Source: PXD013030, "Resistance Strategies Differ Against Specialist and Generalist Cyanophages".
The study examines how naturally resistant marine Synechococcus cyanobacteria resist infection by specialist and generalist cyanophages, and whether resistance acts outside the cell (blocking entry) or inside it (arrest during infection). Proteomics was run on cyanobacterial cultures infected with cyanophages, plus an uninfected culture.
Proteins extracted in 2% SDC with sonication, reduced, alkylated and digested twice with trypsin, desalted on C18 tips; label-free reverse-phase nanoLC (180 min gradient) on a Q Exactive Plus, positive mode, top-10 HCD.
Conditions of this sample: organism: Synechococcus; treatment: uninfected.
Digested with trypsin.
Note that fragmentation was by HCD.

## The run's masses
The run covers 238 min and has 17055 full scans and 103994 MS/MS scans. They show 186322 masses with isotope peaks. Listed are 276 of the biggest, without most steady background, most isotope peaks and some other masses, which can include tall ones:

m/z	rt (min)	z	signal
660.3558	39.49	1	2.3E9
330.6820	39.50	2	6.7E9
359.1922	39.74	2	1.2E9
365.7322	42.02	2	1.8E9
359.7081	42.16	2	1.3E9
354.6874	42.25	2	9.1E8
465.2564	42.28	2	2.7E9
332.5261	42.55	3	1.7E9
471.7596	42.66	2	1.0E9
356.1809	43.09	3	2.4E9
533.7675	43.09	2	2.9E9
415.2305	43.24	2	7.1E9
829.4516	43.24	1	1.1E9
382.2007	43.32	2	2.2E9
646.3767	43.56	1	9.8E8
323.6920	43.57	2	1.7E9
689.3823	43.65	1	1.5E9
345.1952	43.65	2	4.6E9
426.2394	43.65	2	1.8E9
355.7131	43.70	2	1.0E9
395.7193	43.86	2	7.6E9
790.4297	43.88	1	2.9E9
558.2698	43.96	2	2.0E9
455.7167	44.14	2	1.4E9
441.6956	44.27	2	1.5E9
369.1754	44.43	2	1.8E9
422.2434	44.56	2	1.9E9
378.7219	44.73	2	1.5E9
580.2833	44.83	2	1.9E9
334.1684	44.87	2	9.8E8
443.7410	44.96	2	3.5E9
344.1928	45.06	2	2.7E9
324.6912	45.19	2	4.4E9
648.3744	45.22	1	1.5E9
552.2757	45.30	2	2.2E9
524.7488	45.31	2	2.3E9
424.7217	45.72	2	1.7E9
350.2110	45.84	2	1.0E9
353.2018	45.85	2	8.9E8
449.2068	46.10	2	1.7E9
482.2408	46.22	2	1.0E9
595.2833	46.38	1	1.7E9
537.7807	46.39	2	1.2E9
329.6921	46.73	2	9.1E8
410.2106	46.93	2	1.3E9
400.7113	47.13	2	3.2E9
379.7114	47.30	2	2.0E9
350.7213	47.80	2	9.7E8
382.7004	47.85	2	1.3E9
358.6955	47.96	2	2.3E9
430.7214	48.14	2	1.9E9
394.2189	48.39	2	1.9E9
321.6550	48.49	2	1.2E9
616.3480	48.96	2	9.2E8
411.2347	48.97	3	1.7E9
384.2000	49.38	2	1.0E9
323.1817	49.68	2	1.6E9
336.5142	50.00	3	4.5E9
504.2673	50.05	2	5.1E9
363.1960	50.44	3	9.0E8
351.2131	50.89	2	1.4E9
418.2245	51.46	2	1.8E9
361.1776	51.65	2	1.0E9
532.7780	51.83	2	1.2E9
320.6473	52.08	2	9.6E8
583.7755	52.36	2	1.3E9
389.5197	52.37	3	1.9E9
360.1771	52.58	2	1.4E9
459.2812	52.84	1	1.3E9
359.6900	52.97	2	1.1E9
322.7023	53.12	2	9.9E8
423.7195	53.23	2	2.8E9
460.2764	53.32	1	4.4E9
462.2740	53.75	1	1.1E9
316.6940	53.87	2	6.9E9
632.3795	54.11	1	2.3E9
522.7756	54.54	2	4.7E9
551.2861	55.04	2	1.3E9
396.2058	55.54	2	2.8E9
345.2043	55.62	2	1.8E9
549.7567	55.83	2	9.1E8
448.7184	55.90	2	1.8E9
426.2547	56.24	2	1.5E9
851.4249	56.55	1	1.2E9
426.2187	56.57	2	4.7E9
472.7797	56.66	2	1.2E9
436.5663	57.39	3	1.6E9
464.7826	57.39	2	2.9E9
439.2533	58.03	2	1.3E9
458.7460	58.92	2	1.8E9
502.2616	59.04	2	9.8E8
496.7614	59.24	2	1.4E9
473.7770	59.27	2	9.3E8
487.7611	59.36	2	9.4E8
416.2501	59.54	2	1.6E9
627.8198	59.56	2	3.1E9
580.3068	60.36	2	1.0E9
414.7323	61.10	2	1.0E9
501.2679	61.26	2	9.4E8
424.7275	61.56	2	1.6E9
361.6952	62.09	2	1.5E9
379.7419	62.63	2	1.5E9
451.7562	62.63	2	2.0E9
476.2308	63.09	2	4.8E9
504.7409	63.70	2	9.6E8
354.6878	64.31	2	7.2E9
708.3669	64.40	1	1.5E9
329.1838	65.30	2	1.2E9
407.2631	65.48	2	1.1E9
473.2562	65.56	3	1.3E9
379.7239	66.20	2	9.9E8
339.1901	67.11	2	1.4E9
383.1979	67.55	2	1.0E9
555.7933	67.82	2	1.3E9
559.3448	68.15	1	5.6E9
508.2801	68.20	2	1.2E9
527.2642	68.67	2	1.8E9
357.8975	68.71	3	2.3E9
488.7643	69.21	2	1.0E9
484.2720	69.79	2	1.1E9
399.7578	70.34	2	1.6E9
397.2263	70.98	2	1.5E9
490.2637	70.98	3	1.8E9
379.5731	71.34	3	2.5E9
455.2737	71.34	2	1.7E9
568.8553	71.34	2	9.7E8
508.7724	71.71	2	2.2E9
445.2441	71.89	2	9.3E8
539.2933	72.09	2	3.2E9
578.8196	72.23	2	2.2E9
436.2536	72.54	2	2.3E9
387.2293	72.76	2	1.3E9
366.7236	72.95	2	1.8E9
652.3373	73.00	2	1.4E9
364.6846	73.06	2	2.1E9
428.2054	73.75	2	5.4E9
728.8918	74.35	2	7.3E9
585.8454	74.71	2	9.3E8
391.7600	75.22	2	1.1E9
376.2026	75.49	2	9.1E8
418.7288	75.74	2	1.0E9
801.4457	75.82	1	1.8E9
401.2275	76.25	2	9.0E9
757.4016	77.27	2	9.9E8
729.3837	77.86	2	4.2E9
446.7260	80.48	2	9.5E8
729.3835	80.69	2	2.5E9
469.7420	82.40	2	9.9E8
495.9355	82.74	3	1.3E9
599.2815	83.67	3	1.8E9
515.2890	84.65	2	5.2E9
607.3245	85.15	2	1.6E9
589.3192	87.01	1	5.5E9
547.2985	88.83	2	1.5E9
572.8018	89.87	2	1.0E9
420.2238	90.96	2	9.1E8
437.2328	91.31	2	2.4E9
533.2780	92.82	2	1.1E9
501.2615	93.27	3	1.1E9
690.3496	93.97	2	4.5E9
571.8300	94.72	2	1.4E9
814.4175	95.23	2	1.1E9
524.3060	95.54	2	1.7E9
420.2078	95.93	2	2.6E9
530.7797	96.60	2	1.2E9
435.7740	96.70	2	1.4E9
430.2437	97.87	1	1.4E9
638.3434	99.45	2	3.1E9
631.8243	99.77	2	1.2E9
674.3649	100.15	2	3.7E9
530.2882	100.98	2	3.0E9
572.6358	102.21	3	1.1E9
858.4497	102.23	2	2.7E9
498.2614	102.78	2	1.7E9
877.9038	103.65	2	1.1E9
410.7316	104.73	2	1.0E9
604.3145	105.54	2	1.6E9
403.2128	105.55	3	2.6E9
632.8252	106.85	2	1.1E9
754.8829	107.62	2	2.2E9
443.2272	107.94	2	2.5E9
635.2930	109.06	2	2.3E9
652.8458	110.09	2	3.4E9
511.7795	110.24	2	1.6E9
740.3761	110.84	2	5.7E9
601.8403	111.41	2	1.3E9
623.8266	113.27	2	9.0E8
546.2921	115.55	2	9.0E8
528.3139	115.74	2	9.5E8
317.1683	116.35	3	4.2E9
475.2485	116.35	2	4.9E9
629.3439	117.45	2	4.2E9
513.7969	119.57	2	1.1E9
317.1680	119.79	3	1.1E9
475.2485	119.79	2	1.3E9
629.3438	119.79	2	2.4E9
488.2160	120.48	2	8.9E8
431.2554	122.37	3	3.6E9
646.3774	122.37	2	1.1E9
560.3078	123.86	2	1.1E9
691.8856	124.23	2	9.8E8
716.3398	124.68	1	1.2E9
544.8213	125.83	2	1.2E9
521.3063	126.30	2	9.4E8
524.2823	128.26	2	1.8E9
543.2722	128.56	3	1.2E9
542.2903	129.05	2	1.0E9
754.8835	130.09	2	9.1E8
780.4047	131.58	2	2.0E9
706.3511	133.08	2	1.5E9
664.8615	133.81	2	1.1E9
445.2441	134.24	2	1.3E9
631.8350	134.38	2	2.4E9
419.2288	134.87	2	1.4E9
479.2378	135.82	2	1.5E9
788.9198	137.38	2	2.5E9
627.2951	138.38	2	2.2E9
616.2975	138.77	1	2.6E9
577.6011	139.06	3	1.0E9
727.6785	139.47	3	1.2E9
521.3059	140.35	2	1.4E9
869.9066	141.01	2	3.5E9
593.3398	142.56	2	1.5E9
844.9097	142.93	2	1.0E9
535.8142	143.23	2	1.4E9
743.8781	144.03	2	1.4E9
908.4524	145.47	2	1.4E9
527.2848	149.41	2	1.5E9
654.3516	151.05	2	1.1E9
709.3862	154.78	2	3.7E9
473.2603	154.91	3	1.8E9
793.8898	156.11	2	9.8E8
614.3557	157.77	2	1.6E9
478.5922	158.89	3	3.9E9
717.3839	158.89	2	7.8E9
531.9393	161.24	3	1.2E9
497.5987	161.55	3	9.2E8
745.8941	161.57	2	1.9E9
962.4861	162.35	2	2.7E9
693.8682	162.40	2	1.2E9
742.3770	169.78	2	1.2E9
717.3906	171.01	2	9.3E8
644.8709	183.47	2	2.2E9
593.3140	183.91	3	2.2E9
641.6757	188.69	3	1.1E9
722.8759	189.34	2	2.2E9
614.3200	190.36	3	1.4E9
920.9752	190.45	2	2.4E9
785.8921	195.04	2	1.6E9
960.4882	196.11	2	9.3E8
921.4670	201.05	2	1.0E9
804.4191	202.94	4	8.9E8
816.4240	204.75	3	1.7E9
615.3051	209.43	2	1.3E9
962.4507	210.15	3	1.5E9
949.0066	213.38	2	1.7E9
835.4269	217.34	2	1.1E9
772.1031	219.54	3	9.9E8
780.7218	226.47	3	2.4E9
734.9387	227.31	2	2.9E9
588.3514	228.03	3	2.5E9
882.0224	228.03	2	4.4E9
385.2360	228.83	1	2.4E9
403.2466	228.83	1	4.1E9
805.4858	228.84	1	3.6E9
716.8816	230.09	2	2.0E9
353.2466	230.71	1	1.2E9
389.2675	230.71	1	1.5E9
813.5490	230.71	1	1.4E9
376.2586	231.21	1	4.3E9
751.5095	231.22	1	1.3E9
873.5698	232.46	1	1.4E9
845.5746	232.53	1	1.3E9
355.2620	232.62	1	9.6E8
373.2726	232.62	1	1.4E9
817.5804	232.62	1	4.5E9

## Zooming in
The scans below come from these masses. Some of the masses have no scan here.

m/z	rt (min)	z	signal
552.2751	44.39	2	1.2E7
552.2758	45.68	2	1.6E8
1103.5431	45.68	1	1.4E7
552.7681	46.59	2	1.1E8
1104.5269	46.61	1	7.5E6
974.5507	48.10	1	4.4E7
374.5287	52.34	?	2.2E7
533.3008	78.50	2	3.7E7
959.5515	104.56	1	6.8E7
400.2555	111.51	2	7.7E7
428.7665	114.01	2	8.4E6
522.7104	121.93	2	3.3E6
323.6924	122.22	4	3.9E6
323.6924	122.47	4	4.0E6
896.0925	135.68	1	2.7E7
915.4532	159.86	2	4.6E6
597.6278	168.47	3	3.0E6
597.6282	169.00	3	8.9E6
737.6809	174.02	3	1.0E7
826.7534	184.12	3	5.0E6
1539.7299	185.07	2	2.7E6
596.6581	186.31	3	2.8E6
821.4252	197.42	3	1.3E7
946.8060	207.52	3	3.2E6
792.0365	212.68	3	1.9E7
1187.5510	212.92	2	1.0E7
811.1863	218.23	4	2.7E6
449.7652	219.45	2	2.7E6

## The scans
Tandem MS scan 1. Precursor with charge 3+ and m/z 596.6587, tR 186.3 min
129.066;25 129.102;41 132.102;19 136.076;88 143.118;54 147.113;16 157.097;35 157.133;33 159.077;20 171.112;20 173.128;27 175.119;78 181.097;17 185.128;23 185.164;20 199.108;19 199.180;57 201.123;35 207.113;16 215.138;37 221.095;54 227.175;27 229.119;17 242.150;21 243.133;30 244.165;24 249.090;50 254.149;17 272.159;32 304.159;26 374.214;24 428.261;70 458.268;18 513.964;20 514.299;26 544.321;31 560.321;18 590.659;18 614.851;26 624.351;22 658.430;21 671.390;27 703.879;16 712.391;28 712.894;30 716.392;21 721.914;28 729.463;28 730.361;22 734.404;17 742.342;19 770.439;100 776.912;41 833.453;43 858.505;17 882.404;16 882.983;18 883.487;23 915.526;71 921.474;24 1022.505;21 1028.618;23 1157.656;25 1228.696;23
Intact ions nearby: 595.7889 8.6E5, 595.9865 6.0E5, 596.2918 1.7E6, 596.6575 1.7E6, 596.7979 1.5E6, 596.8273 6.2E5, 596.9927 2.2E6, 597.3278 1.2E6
Ions assigned:
- y1+, 175.119
- y5+, 658.430
- y6+, 729.463
- y7+, 858.505
- y8+, 915.526
- y8++, 458.268
- y9+, 1028.618
- y10+, 1157.656
- y11+, 1228.696
- y11++, 614.851
- y12++, 671.390
- y13++, 721.914
- y14++, 770.439
- y14+++, 513.964
- b2+, 249.090
- b7-H2O+, 742.342
- a2+, 221.095
- precursor-H2O+++, 590.659
- y14+++ isotope, 514.299
Candidate: M[Oxidation]TPTLAELGEAELLKR
Match probability: 0.99
Also possible: n/a

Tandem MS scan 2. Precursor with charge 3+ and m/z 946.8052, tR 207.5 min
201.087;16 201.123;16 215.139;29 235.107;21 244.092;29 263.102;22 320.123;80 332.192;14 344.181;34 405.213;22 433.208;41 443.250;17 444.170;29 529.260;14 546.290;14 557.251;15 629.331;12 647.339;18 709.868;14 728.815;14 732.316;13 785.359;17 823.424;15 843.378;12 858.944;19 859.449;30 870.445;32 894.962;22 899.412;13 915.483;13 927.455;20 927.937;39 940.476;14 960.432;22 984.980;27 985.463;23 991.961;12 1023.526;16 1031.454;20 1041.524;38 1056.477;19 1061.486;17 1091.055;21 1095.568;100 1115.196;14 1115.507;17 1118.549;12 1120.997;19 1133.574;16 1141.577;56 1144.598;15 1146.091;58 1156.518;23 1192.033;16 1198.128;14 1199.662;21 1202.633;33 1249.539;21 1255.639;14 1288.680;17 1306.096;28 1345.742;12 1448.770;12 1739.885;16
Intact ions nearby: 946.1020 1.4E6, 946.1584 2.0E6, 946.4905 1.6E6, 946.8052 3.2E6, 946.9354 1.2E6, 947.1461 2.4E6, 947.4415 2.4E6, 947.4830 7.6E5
Ions assigned:
- y15+, 1739.885
- y16++, 927.455
- y17++, 984.980
- y18++, 1041.524
- y19++, 1091.055
- y20++, 1141.577
- y21++, 1198.128
- y22++, 1255.639
- b2+, 201.087
- b4+, 444.170
- b5+, 557.251
- b8+, 870.445
- a5+, 529.260
Candidate: AEQDITVLDNPSNEEETFLFASIKK
Match probability: 0.90
Also possible: n/a

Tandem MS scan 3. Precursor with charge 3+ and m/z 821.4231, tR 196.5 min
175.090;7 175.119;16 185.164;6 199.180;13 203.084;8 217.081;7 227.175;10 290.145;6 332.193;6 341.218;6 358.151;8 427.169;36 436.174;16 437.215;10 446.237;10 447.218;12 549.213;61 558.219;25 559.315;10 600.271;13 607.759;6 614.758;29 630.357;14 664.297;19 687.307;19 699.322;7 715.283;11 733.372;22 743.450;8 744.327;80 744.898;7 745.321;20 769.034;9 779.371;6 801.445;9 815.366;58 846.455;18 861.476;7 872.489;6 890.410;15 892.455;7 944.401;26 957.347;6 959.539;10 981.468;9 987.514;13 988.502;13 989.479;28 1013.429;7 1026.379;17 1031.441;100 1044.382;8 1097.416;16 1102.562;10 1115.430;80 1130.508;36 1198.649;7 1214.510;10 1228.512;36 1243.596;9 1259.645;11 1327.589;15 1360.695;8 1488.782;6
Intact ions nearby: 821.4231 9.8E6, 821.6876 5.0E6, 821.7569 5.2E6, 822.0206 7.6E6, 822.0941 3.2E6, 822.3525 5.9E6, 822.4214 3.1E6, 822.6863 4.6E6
Ions assigned:
- y7+, 733.372
- y8+, 846.455
- y9+, 959.539
- y12+, 1259.645
- y13+, 1360.695
- b8+, 890.410
- b9+, 989.479
- b10+, 1102.562
Candidate: KAMLEDMAVLTN[Deamidated]GQLITEDAGLK
Match probability: 0.85
Also possible: n/a

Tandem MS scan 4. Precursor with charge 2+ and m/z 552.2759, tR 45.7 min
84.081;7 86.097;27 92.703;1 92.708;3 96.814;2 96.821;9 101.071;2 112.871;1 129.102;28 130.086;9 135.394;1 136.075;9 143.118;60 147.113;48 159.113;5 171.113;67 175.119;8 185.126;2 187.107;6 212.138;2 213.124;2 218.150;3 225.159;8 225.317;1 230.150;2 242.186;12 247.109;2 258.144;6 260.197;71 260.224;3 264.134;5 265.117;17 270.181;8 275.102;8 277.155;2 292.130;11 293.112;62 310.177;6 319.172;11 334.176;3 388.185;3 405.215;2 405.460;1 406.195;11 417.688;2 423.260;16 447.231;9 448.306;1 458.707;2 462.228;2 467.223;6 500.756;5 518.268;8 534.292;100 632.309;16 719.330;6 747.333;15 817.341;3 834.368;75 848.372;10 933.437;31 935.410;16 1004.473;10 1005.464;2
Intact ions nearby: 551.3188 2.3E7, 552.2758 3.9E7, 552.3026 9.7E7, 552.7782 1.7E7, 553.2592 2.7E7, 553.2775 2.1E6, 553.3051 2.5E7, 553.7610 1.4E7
Ions assigned:
- y1+, 175.119
- y3+, 319.172
- y4+, 447.231
- y5+, 518.268
- y6+, 632.309
- y7+, 747.333
- y8+, 834.368
- y8++, 417.688
- y9+, 933.437
- y9++, 467.223
- y10+, 1004.473
- b2+, 171.113
- b3+, 270.181
- y8-NH3+, 817.341
- y9-NH3++, 458.707
- a2+, 143.118
- a3+, 242.186
- int AVS, 258.144
- imm. Q, 101.071
Candidate: VAVSDNAQGSR
Match probability: 0.99
Also possible: n/a

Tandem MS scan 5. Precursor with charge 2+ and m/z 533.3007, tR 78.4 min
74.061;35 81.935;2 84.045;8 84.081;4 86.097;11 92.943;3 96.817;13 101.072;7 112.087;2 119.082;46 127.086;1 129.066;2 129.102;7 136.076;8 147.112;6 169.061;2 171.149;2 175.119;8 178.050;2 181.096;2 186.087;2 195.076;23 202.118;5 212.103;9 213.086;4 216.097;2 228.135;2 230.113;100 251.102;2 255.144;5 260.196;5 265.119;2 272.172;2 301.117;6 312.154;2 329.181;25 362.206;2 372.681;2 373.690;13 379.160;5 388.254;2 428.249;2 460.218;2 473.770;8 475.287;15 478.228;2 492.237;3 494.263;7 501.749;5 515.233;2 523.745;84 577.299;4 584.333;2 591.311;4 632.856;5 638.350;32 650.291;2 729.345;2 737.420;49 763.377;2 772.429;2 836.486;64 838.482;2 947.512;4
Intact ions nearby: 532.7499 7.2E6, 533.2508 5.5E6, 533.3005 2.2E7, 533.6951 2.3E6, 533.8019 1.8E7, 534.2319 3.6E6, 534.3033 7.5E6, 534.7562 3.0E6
Ions assigned:
- y1+, 147.112
- y2+, 260.196
- y3+, 388.254
- y4+, 475.287
- y5+, 638.350
- y6+, 737.420
- y7+, 836.486
- b2+, 230.113
- b3+, 329.181
- b4+, 428.249
- b5+, 591.311
- y1-H2O+, 129.102
- y8-NH3+, 947.512
- y8-H2O++, 473.770
- b2-H2O+, 212.103
- b2-NH3+, 213.086
- b3-NH3+, 312.154
- a1+, 74.061
- a2+, 202.118
- int SQ, 216.097
- int QV, 228.135
- int YS, 251.102
- int VVY, 362.206
- int YSQ, 379.160
- int VYSQ, 478.228
- imm. Q-NH3, 84.045
- imm. K-NH3, 84.081
- imm. L/I, 86.097
- imm. Q, 101.072
- imm. Y, 136.076
Candidate: TQVVYSQIK
Match probability: 0.99
Also possible: n/a

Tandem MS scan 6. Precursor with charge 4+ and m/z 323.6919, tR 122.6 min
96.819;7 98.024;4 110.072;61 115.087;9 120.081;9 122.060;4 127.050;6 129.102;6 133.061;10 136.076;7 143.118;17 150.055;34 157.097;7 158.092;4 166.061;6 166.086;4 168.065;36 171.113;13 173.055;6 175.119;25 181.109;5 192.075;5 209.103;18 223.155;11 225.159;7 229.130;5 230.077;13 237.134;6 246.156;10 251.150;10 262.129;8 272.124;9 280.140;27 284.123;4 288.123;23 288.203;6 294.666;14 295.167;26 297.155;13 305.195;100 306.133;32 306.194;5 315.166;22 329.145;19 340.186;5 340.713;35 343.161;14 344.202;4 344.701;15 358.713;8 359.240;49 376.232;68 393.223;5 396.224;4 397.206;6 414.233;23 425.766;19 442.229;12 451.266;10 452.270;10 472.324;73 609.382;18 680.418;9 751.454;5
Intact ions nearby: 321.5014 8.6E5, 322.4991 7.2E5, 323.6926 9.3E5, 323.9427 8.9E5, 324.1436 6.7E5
Ions assigned:
- y1+, 175.119
- y2+, 246.156
- y3+, 359.240
- y4+, 472.324
- y5+, 609.382
- y5++, 305.195
- y6+, 680.418
- y6++, 340.713
- y7+, 751.454
- y7++, 376.232
- y8++, 425.766
- b2+, 157.097
- b3+, 272.124
- b4+, 329.145
- b5+, 442.229
- y1-NH3+, 158.092
- y2-NH3+, 229.130
- a2+, 129.102
- a5+, 414.233
- int GL-CO, 143.118
- int GL, 171.113
- int GD, 173.055
- int AH-CO, 181.109
- int AH, 209.103
- int HI-CO, 223.155
- int GDG, 230.077
- int HI, 251.150
- int AAH, 280.140
- int GDGL, 343.161
- int AAHI, 393.223
- imm. H, 110.072
Candidate: VGDGLVAAHIIAR
Match probability: 0.99
Also possible: n/a

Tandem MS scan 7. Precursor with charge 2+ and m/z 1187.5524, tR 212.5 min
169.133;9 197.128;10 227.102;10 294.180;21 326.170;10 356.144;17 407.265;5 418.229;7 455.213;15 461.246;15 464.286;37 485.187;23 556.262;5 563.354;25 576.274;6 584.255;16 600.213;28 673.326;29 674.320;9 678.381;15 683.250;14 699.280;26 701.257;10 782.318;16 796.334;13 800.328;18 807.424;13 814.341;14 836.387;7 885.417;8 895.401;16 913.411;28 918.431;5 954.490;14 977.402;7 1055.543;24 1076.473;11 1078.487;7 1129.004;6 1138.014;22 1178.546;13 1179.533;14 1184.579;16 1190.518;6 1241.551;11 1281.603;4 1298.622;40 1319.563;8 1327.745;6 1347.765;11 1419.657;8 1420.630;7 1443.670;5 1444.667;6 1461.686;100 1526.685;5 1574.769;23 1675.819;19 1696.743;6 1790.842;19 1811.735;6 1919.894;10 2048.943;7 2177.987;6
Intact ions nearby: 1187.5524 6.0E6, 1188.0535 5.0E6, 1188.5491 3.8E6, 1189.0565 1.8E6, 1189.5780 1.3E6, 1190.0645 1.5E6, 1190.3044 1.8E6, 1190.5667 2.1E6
Ions assigned:
- y2+, 294.180
- y3+, 407.265
- y4+, 464.286
- y5+, 563.354
- y6+, 678.381
- y7+, 807.424
- y8+, 954.490
- y9+, 1055.543
- y10+, 1184.579
- y11+, 1298.622
- y12+, 1461.686
- y13+, 1574.769
- y14+, 1675.819
- y15+, 1790.842
- y16+, 1919.894
- y17+, 2048.943
- y18+, 2177.987
- y19++, 1138.014
- b2+, 197.128
- b3+, 326.170
- b4+, 455.213
- b5+, 584.255
- b6+, 699.280
- b7+, 800.328
- b8+, 913.411
- b9+, 1076.473
- b10+, 1190.518
- b11+, 1319.563
- b15+, 1811.735
- y11-NH3+, 1281.603
- y12-H2O+, 1443.670
- y12-NH3+, 1444.667
- y19-H2O++, 1129.004
- b7-H2O+, 782.318
- b8-H2O+, 895.401
- a2+, 169.133
- a5+, 556.262
- a8+, 885.417
- precursor-H2O++, 1178.546
- int PE, 227.102
- int PEE, 356.144
- int PEEE, 485.187
- int PEEED, 600.213
- int PEEEDT, 701.257
Candidate: VPEEEDTIYNETFEDVGLFK
Match probability: 0.99
Also possible: n/a

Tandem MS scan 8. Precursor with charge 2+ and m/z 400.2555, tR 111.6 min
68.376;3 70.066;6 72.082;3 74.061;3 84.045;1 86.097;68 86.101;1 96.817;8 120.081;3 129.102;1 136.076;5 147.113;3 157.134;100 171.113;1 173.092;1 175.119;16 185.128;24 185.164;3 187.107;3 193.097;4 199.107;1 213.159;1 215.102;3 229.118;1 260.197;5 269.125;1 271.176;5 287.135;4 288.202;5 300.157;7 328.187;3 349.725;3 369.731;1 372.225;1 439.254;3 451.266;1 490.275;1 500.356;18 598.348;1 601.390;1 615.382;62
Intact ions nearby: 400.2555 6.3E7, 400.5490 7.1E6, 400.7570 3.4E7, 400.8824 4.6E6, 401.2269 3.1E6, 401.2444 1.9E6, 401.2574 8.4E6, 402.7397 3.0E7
Ions assigned:
- y1+, 175.119
- y2+, 288.202
- y4+, 500.356
- y5+, 615.382
- b2+, 185.128
- b3+, 300.157
- y2-NH3+, 271.176
- a2+, 157.134
- int VI-CO, 185.164
- int DV-CO, 187.107
- int VI, 213.159
- int DV, 215.102
- int ID, 229.118
- int IDV, 328.187
- imm. V, 72.082
- imm. L/I, 86.097
Candidate: AIDVILR
Match probability: 0.80
Also possible: n/a

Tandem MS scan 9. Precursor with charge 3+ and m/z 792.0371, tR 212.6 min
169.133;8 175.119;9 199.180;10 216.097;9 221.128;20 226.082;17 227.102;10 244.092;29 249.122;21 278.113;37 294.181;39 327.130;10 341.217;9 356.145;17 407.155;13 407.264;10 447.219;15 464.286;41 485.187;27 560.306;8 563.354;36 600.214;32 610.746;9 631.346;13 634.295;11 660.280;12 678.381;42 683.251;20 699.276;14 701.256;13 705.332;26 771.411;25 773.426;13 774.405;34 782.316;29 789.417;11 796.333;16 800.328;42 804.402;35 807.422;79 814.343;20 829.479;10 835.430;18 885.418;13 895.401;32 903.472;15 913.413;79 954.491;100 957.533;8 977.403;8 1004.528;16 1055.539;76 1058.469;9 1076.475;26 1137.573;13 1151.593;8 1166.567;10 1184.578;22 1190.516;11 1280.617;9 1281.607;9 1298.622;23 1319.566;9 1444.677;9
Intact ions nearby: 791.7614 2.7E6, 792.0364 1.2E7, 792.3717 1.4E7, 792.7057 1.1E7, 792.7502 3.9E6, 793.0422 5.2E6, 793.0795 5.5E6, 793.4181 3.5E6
The same neutral mass as scan 7, at another charge and at about the same time. The peaks in common include scan 7's y4+, y5+, y6+, y7+, y8+, y9+, y10+ and y11+.
Ions assigned:
- y2+, 294.181
- y3+, 407.264
- y4+, 464.286
- y5+, 563.354
- y6+, 678.381
- y7+, 807.422
- y8+, 954.491
- y9+, 1055.539
- y10+, 1184.578
- y11+, 1298.622
- b6+, 699.276
- b7+, 800.328
- b8+, 913.413
- b9+, 1076.475
- b10+, 1190.516
- b11+, 1319.566
- y7-H2O+, 789.417
- y10-H2O+, 1166.567
- y11-H2O+, 1280.617
- y11-NH3+, 1281.607
- b7-H2O+, 782.316
- b8-H2O+, 895.401
- b9-H2O+, 1058.469
- a2+, 169.133
- a8+, 885.418
- int NE-CO, 216.097
- int TF-CO, 221.128
- int NE-H2O, 226.082
- int PE, 227.102
- int NE, 244.092
- int TF, 249.122
- int YN, 278.113
- int PEE, 356.145
- int YNE, 407.155
- int PEEE, 485.187
- int PEEED, 600.214
- int PEEEDT, 701.256
Candidate: VPEEEDTIYNETFEDVGLFK
Match probability: 0.99
Also possible: n/a

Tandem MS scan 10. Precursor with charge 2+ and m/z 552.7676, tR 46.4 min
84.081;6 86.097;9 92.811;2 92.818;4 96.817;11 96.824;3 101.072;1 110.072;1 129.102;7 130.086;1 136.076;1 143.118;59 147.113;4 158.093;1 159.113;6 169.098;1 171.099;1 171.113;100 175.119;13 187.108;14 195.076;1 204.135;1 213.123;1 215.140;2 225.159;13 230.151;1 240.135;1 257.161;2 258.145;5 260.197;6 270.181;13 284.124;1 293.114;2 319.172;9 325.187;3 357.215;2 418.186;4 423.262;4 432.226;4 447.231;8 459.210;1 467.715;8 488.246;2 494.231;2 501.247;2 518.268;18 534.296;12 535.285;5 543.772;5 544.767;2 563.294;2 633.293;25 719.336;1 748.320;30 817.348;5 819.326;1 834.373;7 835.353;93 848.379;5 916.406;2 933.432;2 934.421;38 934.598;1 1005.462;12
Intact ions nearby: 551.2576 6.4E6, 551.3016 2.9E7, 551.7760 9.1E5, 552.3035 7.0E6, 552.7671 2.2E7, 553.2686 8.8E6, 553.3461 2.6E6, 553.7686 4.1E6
Against scan 4, this peptide measures about 0.98 Da heavier. Recurring here: that scan's b2+, b3+, y1+, y3+, y4+ and y5+. Shifted by that mass, divided by the ion's charge: scan 4's y6+ to 633.293, y7+ to 748.320, y8+ to 835.353, y9+ to 934.421, y9++ to 467.715.
Ions assigned:
- y1+, 175.119
- y3+, 319.172
- y4+, 447.231
- y5+, 518.268
- y6+, 633.293
- y7+, 748.320
- y8+, 835.353
- y9+, 934.421
- y9++, 467.715
- y10+, 1005.462
- b2+, 171.113
- b3+, 270.181
- b4+, 357.215
- y1-NH3+, 158.093
- y8-H2O+, 817.348
- y9-H2O+, 916.406
- y10-H2O++, 494.231
- a2+, 143.118
- int VS-CO, 159.113
- int VS-H2O, 169.098
- int VS, 187.108
- int AVS-H2O, 240.135
- int AVS, 258.145
- imm. Q, 101.072
Candidate: VAVSDN[Deamidated]AQGSR
Match probability: 0.99
Also possible: n/a

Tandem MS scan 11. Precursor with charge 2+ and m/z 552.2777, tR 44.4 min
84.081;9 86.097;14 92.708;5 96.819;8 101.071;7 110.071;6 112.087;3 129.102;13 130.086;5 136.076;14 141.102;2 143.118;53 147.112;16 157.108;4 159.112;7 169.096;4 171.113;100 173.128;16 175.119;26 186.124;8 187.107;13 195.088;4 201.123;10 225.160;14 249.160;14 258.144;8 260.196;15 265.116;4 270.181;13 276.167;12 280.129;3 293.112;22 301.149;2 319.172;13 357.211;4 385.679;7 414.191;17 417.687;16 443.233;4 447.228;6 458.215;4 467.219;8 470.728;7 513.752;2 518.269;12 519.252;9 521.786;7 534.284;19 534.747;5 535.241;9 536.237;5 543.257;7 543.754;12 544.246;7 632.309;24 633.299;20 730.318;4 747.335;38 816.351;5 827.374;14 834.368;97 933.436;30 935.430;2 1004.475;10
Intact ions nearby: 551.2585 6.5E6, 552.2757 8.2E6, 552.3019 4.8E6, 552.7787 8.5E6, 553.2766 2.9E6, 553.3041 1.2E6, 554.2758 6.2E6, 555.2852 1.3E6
Same precursor as scan 4. Shared peaks include that scan's y5+, y6+, y7+, y8+, y8++, y9+, y9++ and y10+.
Ions assigned:
- y1+, 175.119
- y3+, 319.172
- y4+, 447.228
- y5+, 518.269
- y6+, 632.309
- y7+, 747.335
- y8+, 834.368
- y8++, 417.687
- y9+, 933.436
- y9++, 467.219
- y10+, 1004.475
- b2+, 171.113
- b3+, 270.181
- b4+, 357.211
- y1-H2O+, 157.108
- y8-H2O+, 816.351
- y9-H2O++, 458.215
- a2+, 143.118
- int VS-CO, 159.112
- int VS-H2O, 169.096
- int VS, 187.107
- int AVS, 258.144
- imm. Q, 101.071
- imm. R-NH3, 112.087
Candidate: VAVSDNAQGSR
Match probability: 0.99
Also possible: n/a

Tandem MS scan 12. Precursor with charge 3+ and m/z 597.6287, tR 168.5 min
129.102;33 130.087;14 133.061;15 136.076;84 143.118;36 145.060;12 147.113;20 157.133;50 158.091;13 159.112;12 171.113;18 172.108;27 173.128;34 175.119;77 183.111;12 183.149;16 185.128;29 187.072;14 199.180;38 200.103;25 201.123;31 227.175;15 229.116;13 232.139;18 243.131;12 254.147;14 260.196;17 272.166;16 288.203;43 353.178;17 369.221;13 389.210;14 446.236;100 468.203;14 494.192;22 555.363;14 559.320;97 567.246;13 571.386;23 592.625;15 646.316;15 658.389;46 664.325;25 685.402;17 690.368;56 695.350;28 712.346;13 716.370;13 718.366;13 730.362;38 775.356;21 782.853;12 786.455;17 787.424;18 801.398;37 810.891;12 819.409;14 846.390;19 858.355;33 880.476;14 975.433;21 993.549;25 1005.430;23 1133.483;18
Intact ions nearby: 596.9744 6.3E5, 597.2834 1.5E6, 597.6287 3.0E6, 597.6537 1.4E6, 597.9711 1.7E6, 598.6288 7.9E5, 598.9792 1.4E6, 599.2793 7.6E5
Ions assigned:
- y1+, 175.119
- y3+, 389.210
- y4+, 446.236
- y5+, 559.320
- y6+, 658.389
- y7+, 786.455
- b2+, 145.060
- b8+, 858.355
- b9+, 1005.430
- b10+, 1133.483
- b10++, 567.246
- y1-NH3+, 158.091
- b12-H2O++, 664.325
- imm. Y, 136.076
Candidate: SGSGYKDYFQVLGVDR
Match probability: 0.99
Also possible: n/a

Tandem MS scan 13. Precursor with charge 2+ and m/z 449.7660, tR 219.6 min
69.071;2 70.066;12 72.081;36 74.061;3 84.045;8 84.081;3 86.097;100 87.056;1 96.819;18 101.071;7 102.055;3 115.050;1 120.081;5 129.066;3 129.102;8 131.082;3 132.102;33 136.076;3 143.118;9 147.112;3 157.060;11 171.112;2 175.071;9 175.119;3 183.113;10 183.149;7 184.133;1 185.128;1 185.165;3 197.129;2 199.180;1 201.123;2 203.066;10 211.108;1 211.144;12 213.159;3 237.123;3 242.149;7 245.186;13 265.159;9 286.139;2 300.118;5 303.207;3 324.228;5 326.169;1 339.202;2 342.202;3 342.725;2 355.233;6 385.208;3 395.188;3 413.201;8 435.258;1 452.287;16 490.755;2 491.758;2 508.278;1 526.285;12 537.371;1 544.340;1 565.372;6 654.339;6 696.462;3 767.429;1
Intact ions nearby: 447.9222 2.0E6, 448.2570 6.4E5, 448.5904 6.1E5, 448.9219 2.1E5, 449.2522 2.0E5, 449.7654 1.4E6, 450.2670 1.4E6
Ions assigned:
- y1+, 132.102
- y2+, 245.186
- y6+, 696.462
- b2+, 203.066
- b3+, 300.118
- b4+, 413.201
- b5+, 526.285
- b6+, 654.339
- b7+, 767.429
- y3-H2O+, 355.233
- b4-H2O+, 395.188
- b5-H2O+, 508.278
- a2+, 175.071
- a4+, 385.208
- int PL-CO, 183.149
- int PL, 211.144
- int LQ, 242.149
- int PLL, 324.228
- int DPL, 326.169
- int PLLQ, 452.287
- int PLLQL, 565.372
- imm. P, 70.066
- imm. Q-NH3, 84.045
- imm. L/I, 86.097
- imm. Q, 101.071
Candidate: SDPLLQLI
Match probability: 0.98
Also possible: n/a

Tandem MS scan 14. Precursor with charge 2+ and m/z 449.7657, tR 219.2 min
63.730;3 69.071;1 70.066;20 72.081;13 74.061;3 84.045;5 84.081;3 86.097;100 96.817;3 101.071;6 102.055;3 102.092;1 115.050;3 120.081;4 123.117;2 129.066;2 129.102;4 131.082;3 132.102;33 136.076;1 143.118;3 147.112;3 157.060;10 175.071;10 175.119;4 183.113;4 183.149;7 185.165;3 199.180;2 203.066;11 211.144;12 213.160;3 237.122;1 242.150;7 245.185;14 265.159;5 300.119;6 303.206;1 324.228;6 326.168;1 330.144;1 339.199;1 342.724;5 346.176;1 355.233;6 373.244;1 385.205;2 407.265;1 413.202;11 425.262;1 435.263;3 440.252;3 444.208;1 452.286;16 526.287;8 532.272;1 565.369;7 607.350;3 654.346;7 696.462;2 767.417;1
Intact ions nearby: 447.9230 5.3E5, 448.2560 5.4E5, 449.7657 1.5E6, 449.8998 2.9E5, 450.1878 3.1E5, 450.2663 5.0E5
Same precursor as scan 13 and at about the same time. Shared peaks include that scan's b2+, b3+, b4+, b5+, b6+, y1+, y2+ and y6+.
Ions assigned:
- y1+, 132.102
- y2+, 245.185
- y3+, 373.244
- y6+, 696.462
- b2+, 203.066
- b3+, 300.119
- b4+, 413.202
- b5+, 526.287
- b6+, 654.346
- y3-H2O+, 355.233
- a2+, 175.071
- a4+, 385.205
- int PL-CO, 183.149
- int PL, 211.144
- int LQ, 242.150
- int PLL, 324.228
- int DPL, 326.168
- int PLLQ, 452.286
- int PLLQL, 565.369
- imm. P, 70.066
- imm. Q-NH3, 84.045
- imm. L/I, 86.097
- imm. Q, 101.071
Candidate: SDPLLQLI
Match probability: 0.98
Also possible: n/a

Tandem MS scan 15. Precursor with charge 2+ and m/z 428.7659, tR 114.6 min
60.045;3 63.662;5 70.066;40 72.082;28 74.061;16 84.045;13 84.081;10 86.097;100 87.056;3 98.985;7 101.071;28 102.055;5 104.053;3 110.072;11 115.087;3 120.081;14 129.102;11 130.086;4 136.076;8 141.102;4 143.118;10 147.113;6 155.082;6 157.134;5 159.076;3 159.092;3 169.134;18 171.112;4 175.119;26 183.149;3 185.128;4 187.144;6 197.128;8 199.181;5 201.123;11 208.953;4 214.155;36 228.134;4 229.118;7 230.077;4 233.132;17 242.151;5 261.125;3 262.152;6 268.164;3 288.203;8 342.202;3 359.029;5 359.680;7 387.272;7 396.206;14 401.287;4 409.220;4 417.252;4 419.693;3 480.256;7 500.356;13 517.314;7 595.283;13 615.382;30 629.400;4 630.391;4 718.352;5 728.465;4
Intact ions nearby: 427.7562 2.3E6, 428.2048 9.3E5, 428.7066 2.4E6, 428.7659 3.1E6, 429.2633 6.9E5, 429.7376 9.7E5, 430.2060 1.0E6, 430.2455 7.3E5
Ions assigned:
- y1+, 175.119
- y2+, 288.203
- y3+, 401.287
- y4+, 500.356
- y5+, 615.382
- y6+, 728.465
- b2+, 242.151
- a1+, 101.071
- a2+, 214.155
- int ID-CO, 201.123
- int ID, 229.118
- imm. V, 72.082
- imm. L/I, 86.097
Candidate: [Carbamidomethyl]-AIDVILR
Match probability: 0.85
Also possible: n/a

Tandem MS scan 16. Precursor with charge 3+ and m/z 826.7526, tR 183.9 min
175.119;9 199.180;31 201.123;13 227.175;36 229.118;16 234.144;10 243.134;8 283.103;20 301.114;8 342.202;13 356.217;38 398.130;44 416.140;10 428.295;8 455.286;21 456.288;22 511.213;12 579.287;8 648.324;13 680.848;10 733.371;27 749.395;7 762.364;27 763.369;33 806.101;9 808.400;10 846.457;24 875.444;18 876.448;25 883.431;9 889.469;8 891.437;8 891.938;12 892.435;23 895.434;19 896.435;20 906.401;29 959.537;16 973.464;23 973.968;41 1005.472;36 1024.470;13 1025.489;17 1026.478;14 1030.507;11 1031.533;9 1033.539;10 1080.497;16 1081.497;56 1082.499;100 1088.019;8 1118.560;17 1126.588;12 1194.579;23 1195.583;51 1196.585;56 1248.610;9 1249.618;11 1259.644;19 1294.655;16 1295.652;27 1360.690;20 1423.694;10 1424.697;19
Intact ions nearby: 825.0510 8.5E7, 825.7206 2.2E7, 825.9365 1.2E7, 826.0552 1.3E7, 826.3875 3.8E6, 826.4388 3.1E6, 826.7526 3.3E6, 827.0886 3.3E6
Relative to scan 3, the neutral mass is about 15.99 Da heavier. The peaks in common include scan 3's y7+, y8+, y9+, y12+ and y13+. Moved by the same mass: that scan's b8+ to 906.401, b9+ to 1005.472, b10+ to 1118.560.
Ions assigned:
- y7+, 733.371
- y8+, 846.457
- y9+, 959.537
- y12+, 1259.644
- y13+, 1360.690
- y13++, 680.848
- b8+, 906.401
- b9+, 1005.472
- b10+, 1118.560
Candidate: KAMLEDM[Oxidation]AVLTN[Deamidated]GQLITEDAGLK
Match probability: 0.55
Also possible: KAM[Oxidation]LEDMAVLTN[Deamidated]GQLITEDAGLK 0.30

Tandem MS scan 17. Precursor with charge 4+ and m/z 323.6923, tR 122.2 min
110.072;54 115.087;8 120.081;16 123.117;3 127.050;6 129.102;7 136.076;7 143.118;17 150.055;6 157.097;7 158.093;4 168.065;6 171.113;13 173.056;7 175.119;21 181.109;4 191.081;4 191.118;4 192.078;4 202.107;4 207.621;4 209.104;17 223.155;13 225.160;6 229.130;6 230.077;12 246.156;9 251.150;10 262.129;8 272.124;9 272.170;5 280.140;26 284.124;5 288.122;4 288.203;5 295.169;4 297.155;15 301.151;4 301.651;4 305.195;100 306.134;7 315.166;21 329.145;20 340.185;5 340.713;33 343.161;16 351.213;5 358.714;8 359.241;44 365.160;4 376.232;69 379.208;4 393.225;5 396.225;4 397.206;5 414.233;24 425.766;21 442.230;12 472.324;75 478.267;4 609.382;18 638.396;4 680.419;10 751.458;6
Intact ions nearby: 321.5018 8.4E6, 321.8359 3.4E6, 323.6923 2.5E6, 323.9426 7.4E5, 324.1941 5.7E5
Same precursor as scan 6 and at about the same time. The peaks in common include scan 6's y4+, y5+, y5++, y6+, y6++, y7+, y7++ and y8++.
Ions assigned:
- y1+, 175.119
- y2+, 246.156
- y3+, 359.241
- y4+, 472.324
- y5+, 609.382
- y5++, 305.195
- y6+, 680.419
- y6++, 340.713
- y7+, 751.458
- y7++, 376.232
- y8++, 425.766
- b2+, 157.097
- b3+, 272.124
- b4+, 329.145
- b5+, 442.230
- y1-NH3+, 158.093
- y2-NH3+, 229.130
- a2+, 129.102
- a4+, 301.151
- a5+, 414.233
- int GL-CO, 143.118
- int GL, 171.113
- int GD, 173.056
- int AH-CO, 181.109
- int AH, 209.104
- int HI-CO, 223.155
- int GDG, 230.077
- int HI, 251.150
- int AAH, 280.140
- int GDGL, 343.161
- int VAAH, 379.208
- int AAHI, 393.225
- imm. H, 110.072
Candidate: VGDGLVAAHIIAR
Match probability: 0.99
Also possible: n/a

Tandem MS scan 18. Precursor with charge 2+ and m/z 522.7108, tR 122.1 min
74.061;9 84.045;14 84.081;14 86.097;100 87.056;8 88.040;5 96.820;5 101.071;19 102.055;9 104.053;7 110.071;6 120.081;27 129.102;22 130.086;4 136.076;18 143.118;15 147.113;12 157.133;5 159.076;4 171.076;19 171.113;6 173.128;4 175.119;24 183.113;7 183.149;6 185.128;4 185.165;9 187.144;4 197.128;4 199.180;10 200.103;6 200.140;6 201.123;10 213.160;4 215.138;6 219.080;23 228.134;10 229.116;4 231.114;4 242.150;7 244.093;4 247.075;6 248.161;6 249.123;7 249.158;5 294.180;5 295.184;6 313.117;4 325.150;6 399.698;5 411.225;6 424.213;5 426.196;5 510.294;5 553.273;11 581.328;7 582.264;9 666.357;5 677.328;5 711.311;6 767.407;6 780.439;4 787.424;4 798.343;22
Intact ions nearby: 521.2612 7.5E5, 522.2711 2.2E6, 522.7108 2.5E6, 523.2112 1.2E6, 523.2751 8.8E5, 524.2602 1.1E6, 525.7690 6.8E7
Ions assigned:
- y1+, 175.119
- y4+, 582.264
- y5+, 711.311
- y6+, 798.343
- b2+, 247.075
- a1+, 88.040
- a2+, 219.080
- imm. E-H2O, 84.045
- imm. E, 102.055
- imm. M, 104.053
- imm. F, 120.081
Candidate: DMSEFMER
Match probability: 0.75
Also possible: n/a

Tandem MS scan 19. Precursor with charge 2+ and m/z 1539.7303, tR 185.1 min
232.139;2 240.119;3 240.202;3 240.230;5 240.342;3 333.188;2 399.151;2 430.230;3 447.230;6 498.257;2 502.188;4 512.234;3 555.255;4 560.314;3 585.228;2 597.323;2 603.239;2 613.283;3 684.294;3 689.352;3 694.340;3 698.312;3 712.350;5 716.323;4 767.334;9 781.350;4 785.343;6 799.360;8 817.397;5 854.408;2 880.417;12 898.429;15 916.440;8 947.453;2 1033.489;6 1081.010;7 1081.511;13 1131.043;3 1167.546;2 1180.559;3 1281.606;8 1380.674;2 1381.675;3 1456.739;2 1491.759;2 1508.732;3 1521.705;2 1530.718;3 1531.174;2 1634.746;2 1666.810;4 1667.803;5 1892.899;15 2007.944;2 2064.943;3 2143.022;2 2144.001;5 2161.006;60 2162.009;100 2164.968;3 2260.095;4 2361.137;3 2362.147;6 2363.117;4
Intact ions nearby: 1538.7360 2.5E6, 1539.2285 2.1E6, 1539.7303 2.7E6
Ions assigned:
- y2+, 232.139
- y3+, 333.188
- y4+, 447.230
- y5+, 560.314
- y6+, 689.352
- y9+, 1033.489
- y10+, 1180.559
- y12+, 1380.674
- y13+, 1508.732
- y15+, 1666.810
- y16++, 898.429
- y17+, 1892.899
- y20+, 2161.006
- y20++, 1081.010
- y21+, 2260.095
- y22+, 2361.137
- b4+, 502.188
- b5+, 603.239
- b6+, 716.323
- b8+, 916.440
- b12+, 1281.606
- y20-H2O+, 2143.022
- y20-NH3+, 2144.001
- b5-H2O+, 585.228
- b6-H2O+, 698.312
- b7-H2O+, 799.360
- int TQVT, 430.230
- y20++ isotope, 1081.511
- y12+ isotope, 1381.675
- y15+ isotope, 1667.803
- y20+ isotope, 2162.009
- y22+ isotope, 2362.147
Candidate: WDAETLTVPGNPEGTQVTFSEQEINTGR with an M+2 precursor
Match probability: 0.95
Also possible: n/a

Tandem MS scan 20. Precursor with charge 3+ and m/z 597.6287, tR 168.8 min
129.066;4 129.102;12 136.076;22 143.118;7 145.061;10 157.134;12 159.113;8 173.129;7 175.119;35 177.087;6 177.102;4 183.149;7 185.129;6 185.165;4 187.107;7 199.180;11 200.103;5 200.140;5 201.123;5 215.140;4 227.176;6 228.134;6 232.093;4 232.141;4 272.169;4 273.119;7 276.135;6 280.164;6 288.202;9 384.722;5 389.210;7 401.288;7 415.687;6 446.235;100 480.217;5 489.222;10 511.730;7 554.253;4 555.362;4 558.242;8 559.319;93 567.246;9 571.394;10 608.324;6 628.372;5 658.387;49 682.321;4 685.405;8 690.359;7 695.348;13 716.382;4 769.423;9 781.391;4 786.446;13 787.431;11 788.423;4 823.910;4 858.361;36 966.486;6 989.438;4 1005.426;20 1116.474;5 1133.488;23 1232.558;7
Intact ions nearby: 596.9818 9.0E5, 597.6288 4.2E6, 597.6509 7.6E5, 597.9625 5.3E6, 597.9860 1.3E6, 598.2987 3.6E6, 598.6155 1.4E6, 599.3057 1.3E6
Same precursor as scan 12 and at about the same time. The peaks in common include scan 12's b10+, b10++, y1+, y3+, y4+, y5+, y6+ and y7+.
Ions assigned:
- y1+, 175.119
- y3+, 389.210
- y4+, 446.235
- y5+, 559.319
- y5++, 280.164
- y6+, 658.387
- y7+, 786.446
- y14++, 823.910
- b2+, 145.061
- b3+, 232.093
- b8+, 858.361
- b9+, 1005.426
- b10+, 1133.488
- b10++, 567.246
- b11+, 1232.558
- y2-NH3+, 273.119
- y7-NH3+, 769.423
- y7-H2O++, 384.722
- b10-H2O++, 558.242
- int QV-CO, 200.140
- int QV, 228.134
- int FQ, 276.135
- imm. Y, 136.076
Candidate: SGSGYKDYFQVLGVDR
Match probability: 0.99
Also possible: n/a

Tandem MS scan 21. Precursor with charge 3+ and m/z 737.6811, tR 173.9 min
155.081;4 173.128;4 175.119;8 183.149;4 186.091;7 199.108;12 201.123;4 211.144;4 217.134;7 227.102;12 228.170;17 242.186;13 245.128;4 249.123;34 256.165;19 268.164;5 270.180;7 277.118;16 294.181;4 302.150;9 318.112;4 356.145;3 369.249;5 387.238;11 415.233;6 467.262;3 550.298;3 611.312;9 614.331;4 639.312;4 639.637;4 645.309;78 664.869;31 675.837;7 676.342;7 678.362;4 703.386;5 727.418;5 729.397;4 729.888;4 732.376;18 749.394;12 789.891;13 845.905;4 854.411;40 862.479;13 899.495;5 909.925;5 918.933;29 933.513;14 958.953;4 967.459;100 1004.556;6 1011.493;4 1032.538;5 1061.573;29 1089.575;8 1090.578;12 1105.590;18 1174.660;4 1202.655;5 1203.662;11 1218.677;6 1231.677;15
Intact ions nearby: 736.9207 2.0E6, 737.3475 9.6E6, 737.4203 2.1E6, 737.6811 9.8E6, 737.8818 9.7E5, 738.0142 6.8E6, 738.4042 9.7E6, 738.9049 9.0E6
Ions assigned:
- y1+, 175.119
- y9++, 611.312
- y10++, 675.837
- y11++, 732.376
- y12++, 789.891
- y13++, 854.411
- y14++, 918.933
- y15++, 967.459
- y15+++, 645.309
- b2+, 277.118
- y13-NH3++, 845.905
- y14-H2O++, 909.925
- y15-NH3++, 958.953
- a2+, 249.123
- int EPE, 356.145
- y10++ isotope, 676.342
Candidate: FEPEEDLEYVELEEQRR with an M+1 precursor
Match probability: 0.99
Also possible: n/a

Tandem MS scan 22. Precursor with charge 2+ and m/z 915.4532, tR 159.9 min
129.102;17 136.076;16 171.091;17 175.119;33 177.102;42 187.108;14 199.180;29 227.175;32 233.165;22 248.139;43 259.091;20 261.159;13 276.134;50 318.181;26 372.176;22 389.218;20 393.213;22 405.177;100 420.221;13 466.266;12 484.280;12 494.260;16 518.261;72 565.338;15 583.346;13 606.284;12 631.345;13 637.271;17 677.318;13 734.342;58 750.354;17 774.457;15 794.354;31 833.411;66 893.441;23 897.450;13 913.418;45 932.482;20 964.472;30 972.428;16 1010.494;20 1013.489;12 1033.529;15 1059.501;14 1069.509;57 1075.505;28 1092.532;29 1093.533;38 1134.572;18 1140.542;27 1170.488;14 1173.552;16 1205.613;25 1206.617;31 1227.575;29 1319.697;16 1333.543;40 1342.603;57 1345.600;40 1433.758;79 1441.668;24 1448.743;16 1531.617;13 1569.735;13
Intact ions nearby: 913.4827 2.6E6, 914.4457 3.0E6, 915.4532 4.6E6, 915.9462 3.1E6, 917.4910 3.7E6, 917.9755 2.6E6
Ions assigned:
- y1+, 175.119
- y5+, 637.271
- y6+, 750.354
- y7+, 913.418
- y9+, 1069.509
- y10+, 1140.542
- y11+, 1227.575
- y12+, 1342.603
- y13+, 1441.668
- y15+, 1569.735
- b2+, 261.159
- b3+, 318.181
- b4+, 389.218
- a2+, 233.165
- imm. Y, 136.076
Candidate: FLGAVDSAGVYLNC[Carbamidomethyl]STR
Match probability: 0.90
Also possible: n/a

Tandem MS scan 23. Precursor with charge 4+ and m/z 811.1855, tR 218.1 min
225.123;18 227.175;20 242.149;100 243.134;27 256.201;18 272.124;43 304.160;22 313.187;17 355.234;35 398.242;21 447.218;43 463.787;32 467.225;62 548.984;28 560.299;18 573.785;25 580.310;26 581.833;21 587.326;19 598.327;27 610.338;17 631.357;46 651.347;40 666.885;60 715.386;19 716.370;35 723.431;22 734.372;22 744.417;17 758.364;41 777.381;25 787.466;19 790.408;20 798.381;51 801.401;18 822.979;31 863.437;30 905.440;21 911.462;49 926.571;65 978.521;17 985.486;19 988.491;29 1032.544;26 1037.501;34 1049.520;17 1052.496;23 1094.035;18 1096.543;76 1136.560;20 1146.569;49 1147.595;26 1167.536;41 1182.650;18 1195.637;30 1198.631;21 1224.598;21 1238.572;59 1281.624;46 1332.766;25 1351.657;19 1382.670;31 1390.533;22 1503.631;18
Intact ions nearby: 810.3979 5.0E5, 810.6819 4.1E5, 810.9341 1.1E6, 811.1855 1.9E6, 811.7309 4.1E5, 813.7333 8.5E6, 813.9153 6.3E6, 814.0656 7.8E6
Ions assigned:
- y2+, 304.160
- y3+, 467.225
- y4+, 580.310
- y5+, 651.347
- y6+, 798.381
- y7+, 911.462
- y9+, 1096.543
- y10+, 1224.598
- y11+, 1281.624
- y12+, 1382.670
- b2+, 242.149
- b3+, 355.234
- b10++, 581.833
- b12+, 1332.766
- b12++, 666.885
- b13++, 723.431
- b14++, 787.466
- b15++, 822.979
- y9-CH4SO+, 1032.544
- b2-NH3+, 225.123
- int ALQ, 313.187
Candidate: LQLPQRPETVVALQAAAATGQGQLM[Oxidation]ALYER with an M+2 precursor
Match probability: 0.99
Also possible: n/a

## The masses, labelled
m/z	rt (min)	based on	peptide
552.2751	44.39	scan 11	VAVSDNAQGSR
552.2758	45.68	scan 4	VAVSDNAQGSR
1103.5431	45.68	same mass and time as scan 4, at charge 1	VAVSDNAQGSR
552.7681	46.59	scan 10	VAVSDN[Deamidated]AQGSR
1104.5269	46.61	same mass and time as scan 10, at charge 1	VAVSDN[Deamidated]AQGSR
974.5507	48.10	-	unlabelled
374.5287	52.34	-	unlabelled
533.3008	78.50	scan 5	TQVVYSQIK
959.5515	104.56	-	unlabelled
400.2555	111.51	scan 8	AIDVILR (uncertain)
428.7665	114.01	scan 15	[Carbamidomethyl]-AIDVILR
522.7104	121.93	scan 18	DMSEFMER (uncertain)
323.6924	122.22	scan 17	VGDGLVAAHIIAR
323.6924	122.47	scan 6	VGDGLVAAHIIAR
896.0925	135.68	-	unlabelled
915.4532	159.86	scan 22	FLGAVDSAGVYLNC[Carbamidomethyl]STR
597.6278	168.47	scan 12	SGSGYKDYFQVLGVDR
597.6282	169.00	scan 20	SGSGYKDYFQVLGVDR
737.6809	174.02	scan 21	FEPEEDLEYVELEEQRR with an M+1 precursor
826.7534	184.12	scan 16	KAMLEDM[Oxidation]AVLTN[Deamidated]GQLITEDAGLK (site uncertain)
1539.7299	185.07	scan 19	WDAETLTVPGNPEGTQVTFSEQEINTGR with an M+2 precursor
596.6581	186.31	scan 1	M[Oxidation]TPTLAELGEAELLKR
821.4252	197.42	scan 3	KAMLEDMAVLTN[Deamidated]GQLITEDAGLK
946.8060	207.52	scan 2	AEQDITVLDNPSNEEETFLFASIKK
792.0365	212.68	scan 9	VPEEEDTIYNETFEDVGLFK
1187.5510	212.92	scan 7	VPEEEDTIYNETFEDVGLFK
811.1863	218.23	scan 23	LQLPQRPETVVALQAAAATGQGQLM[Oxidation]ALYER with an M+2 precursor
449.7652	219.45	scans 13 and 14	SDPLLQLI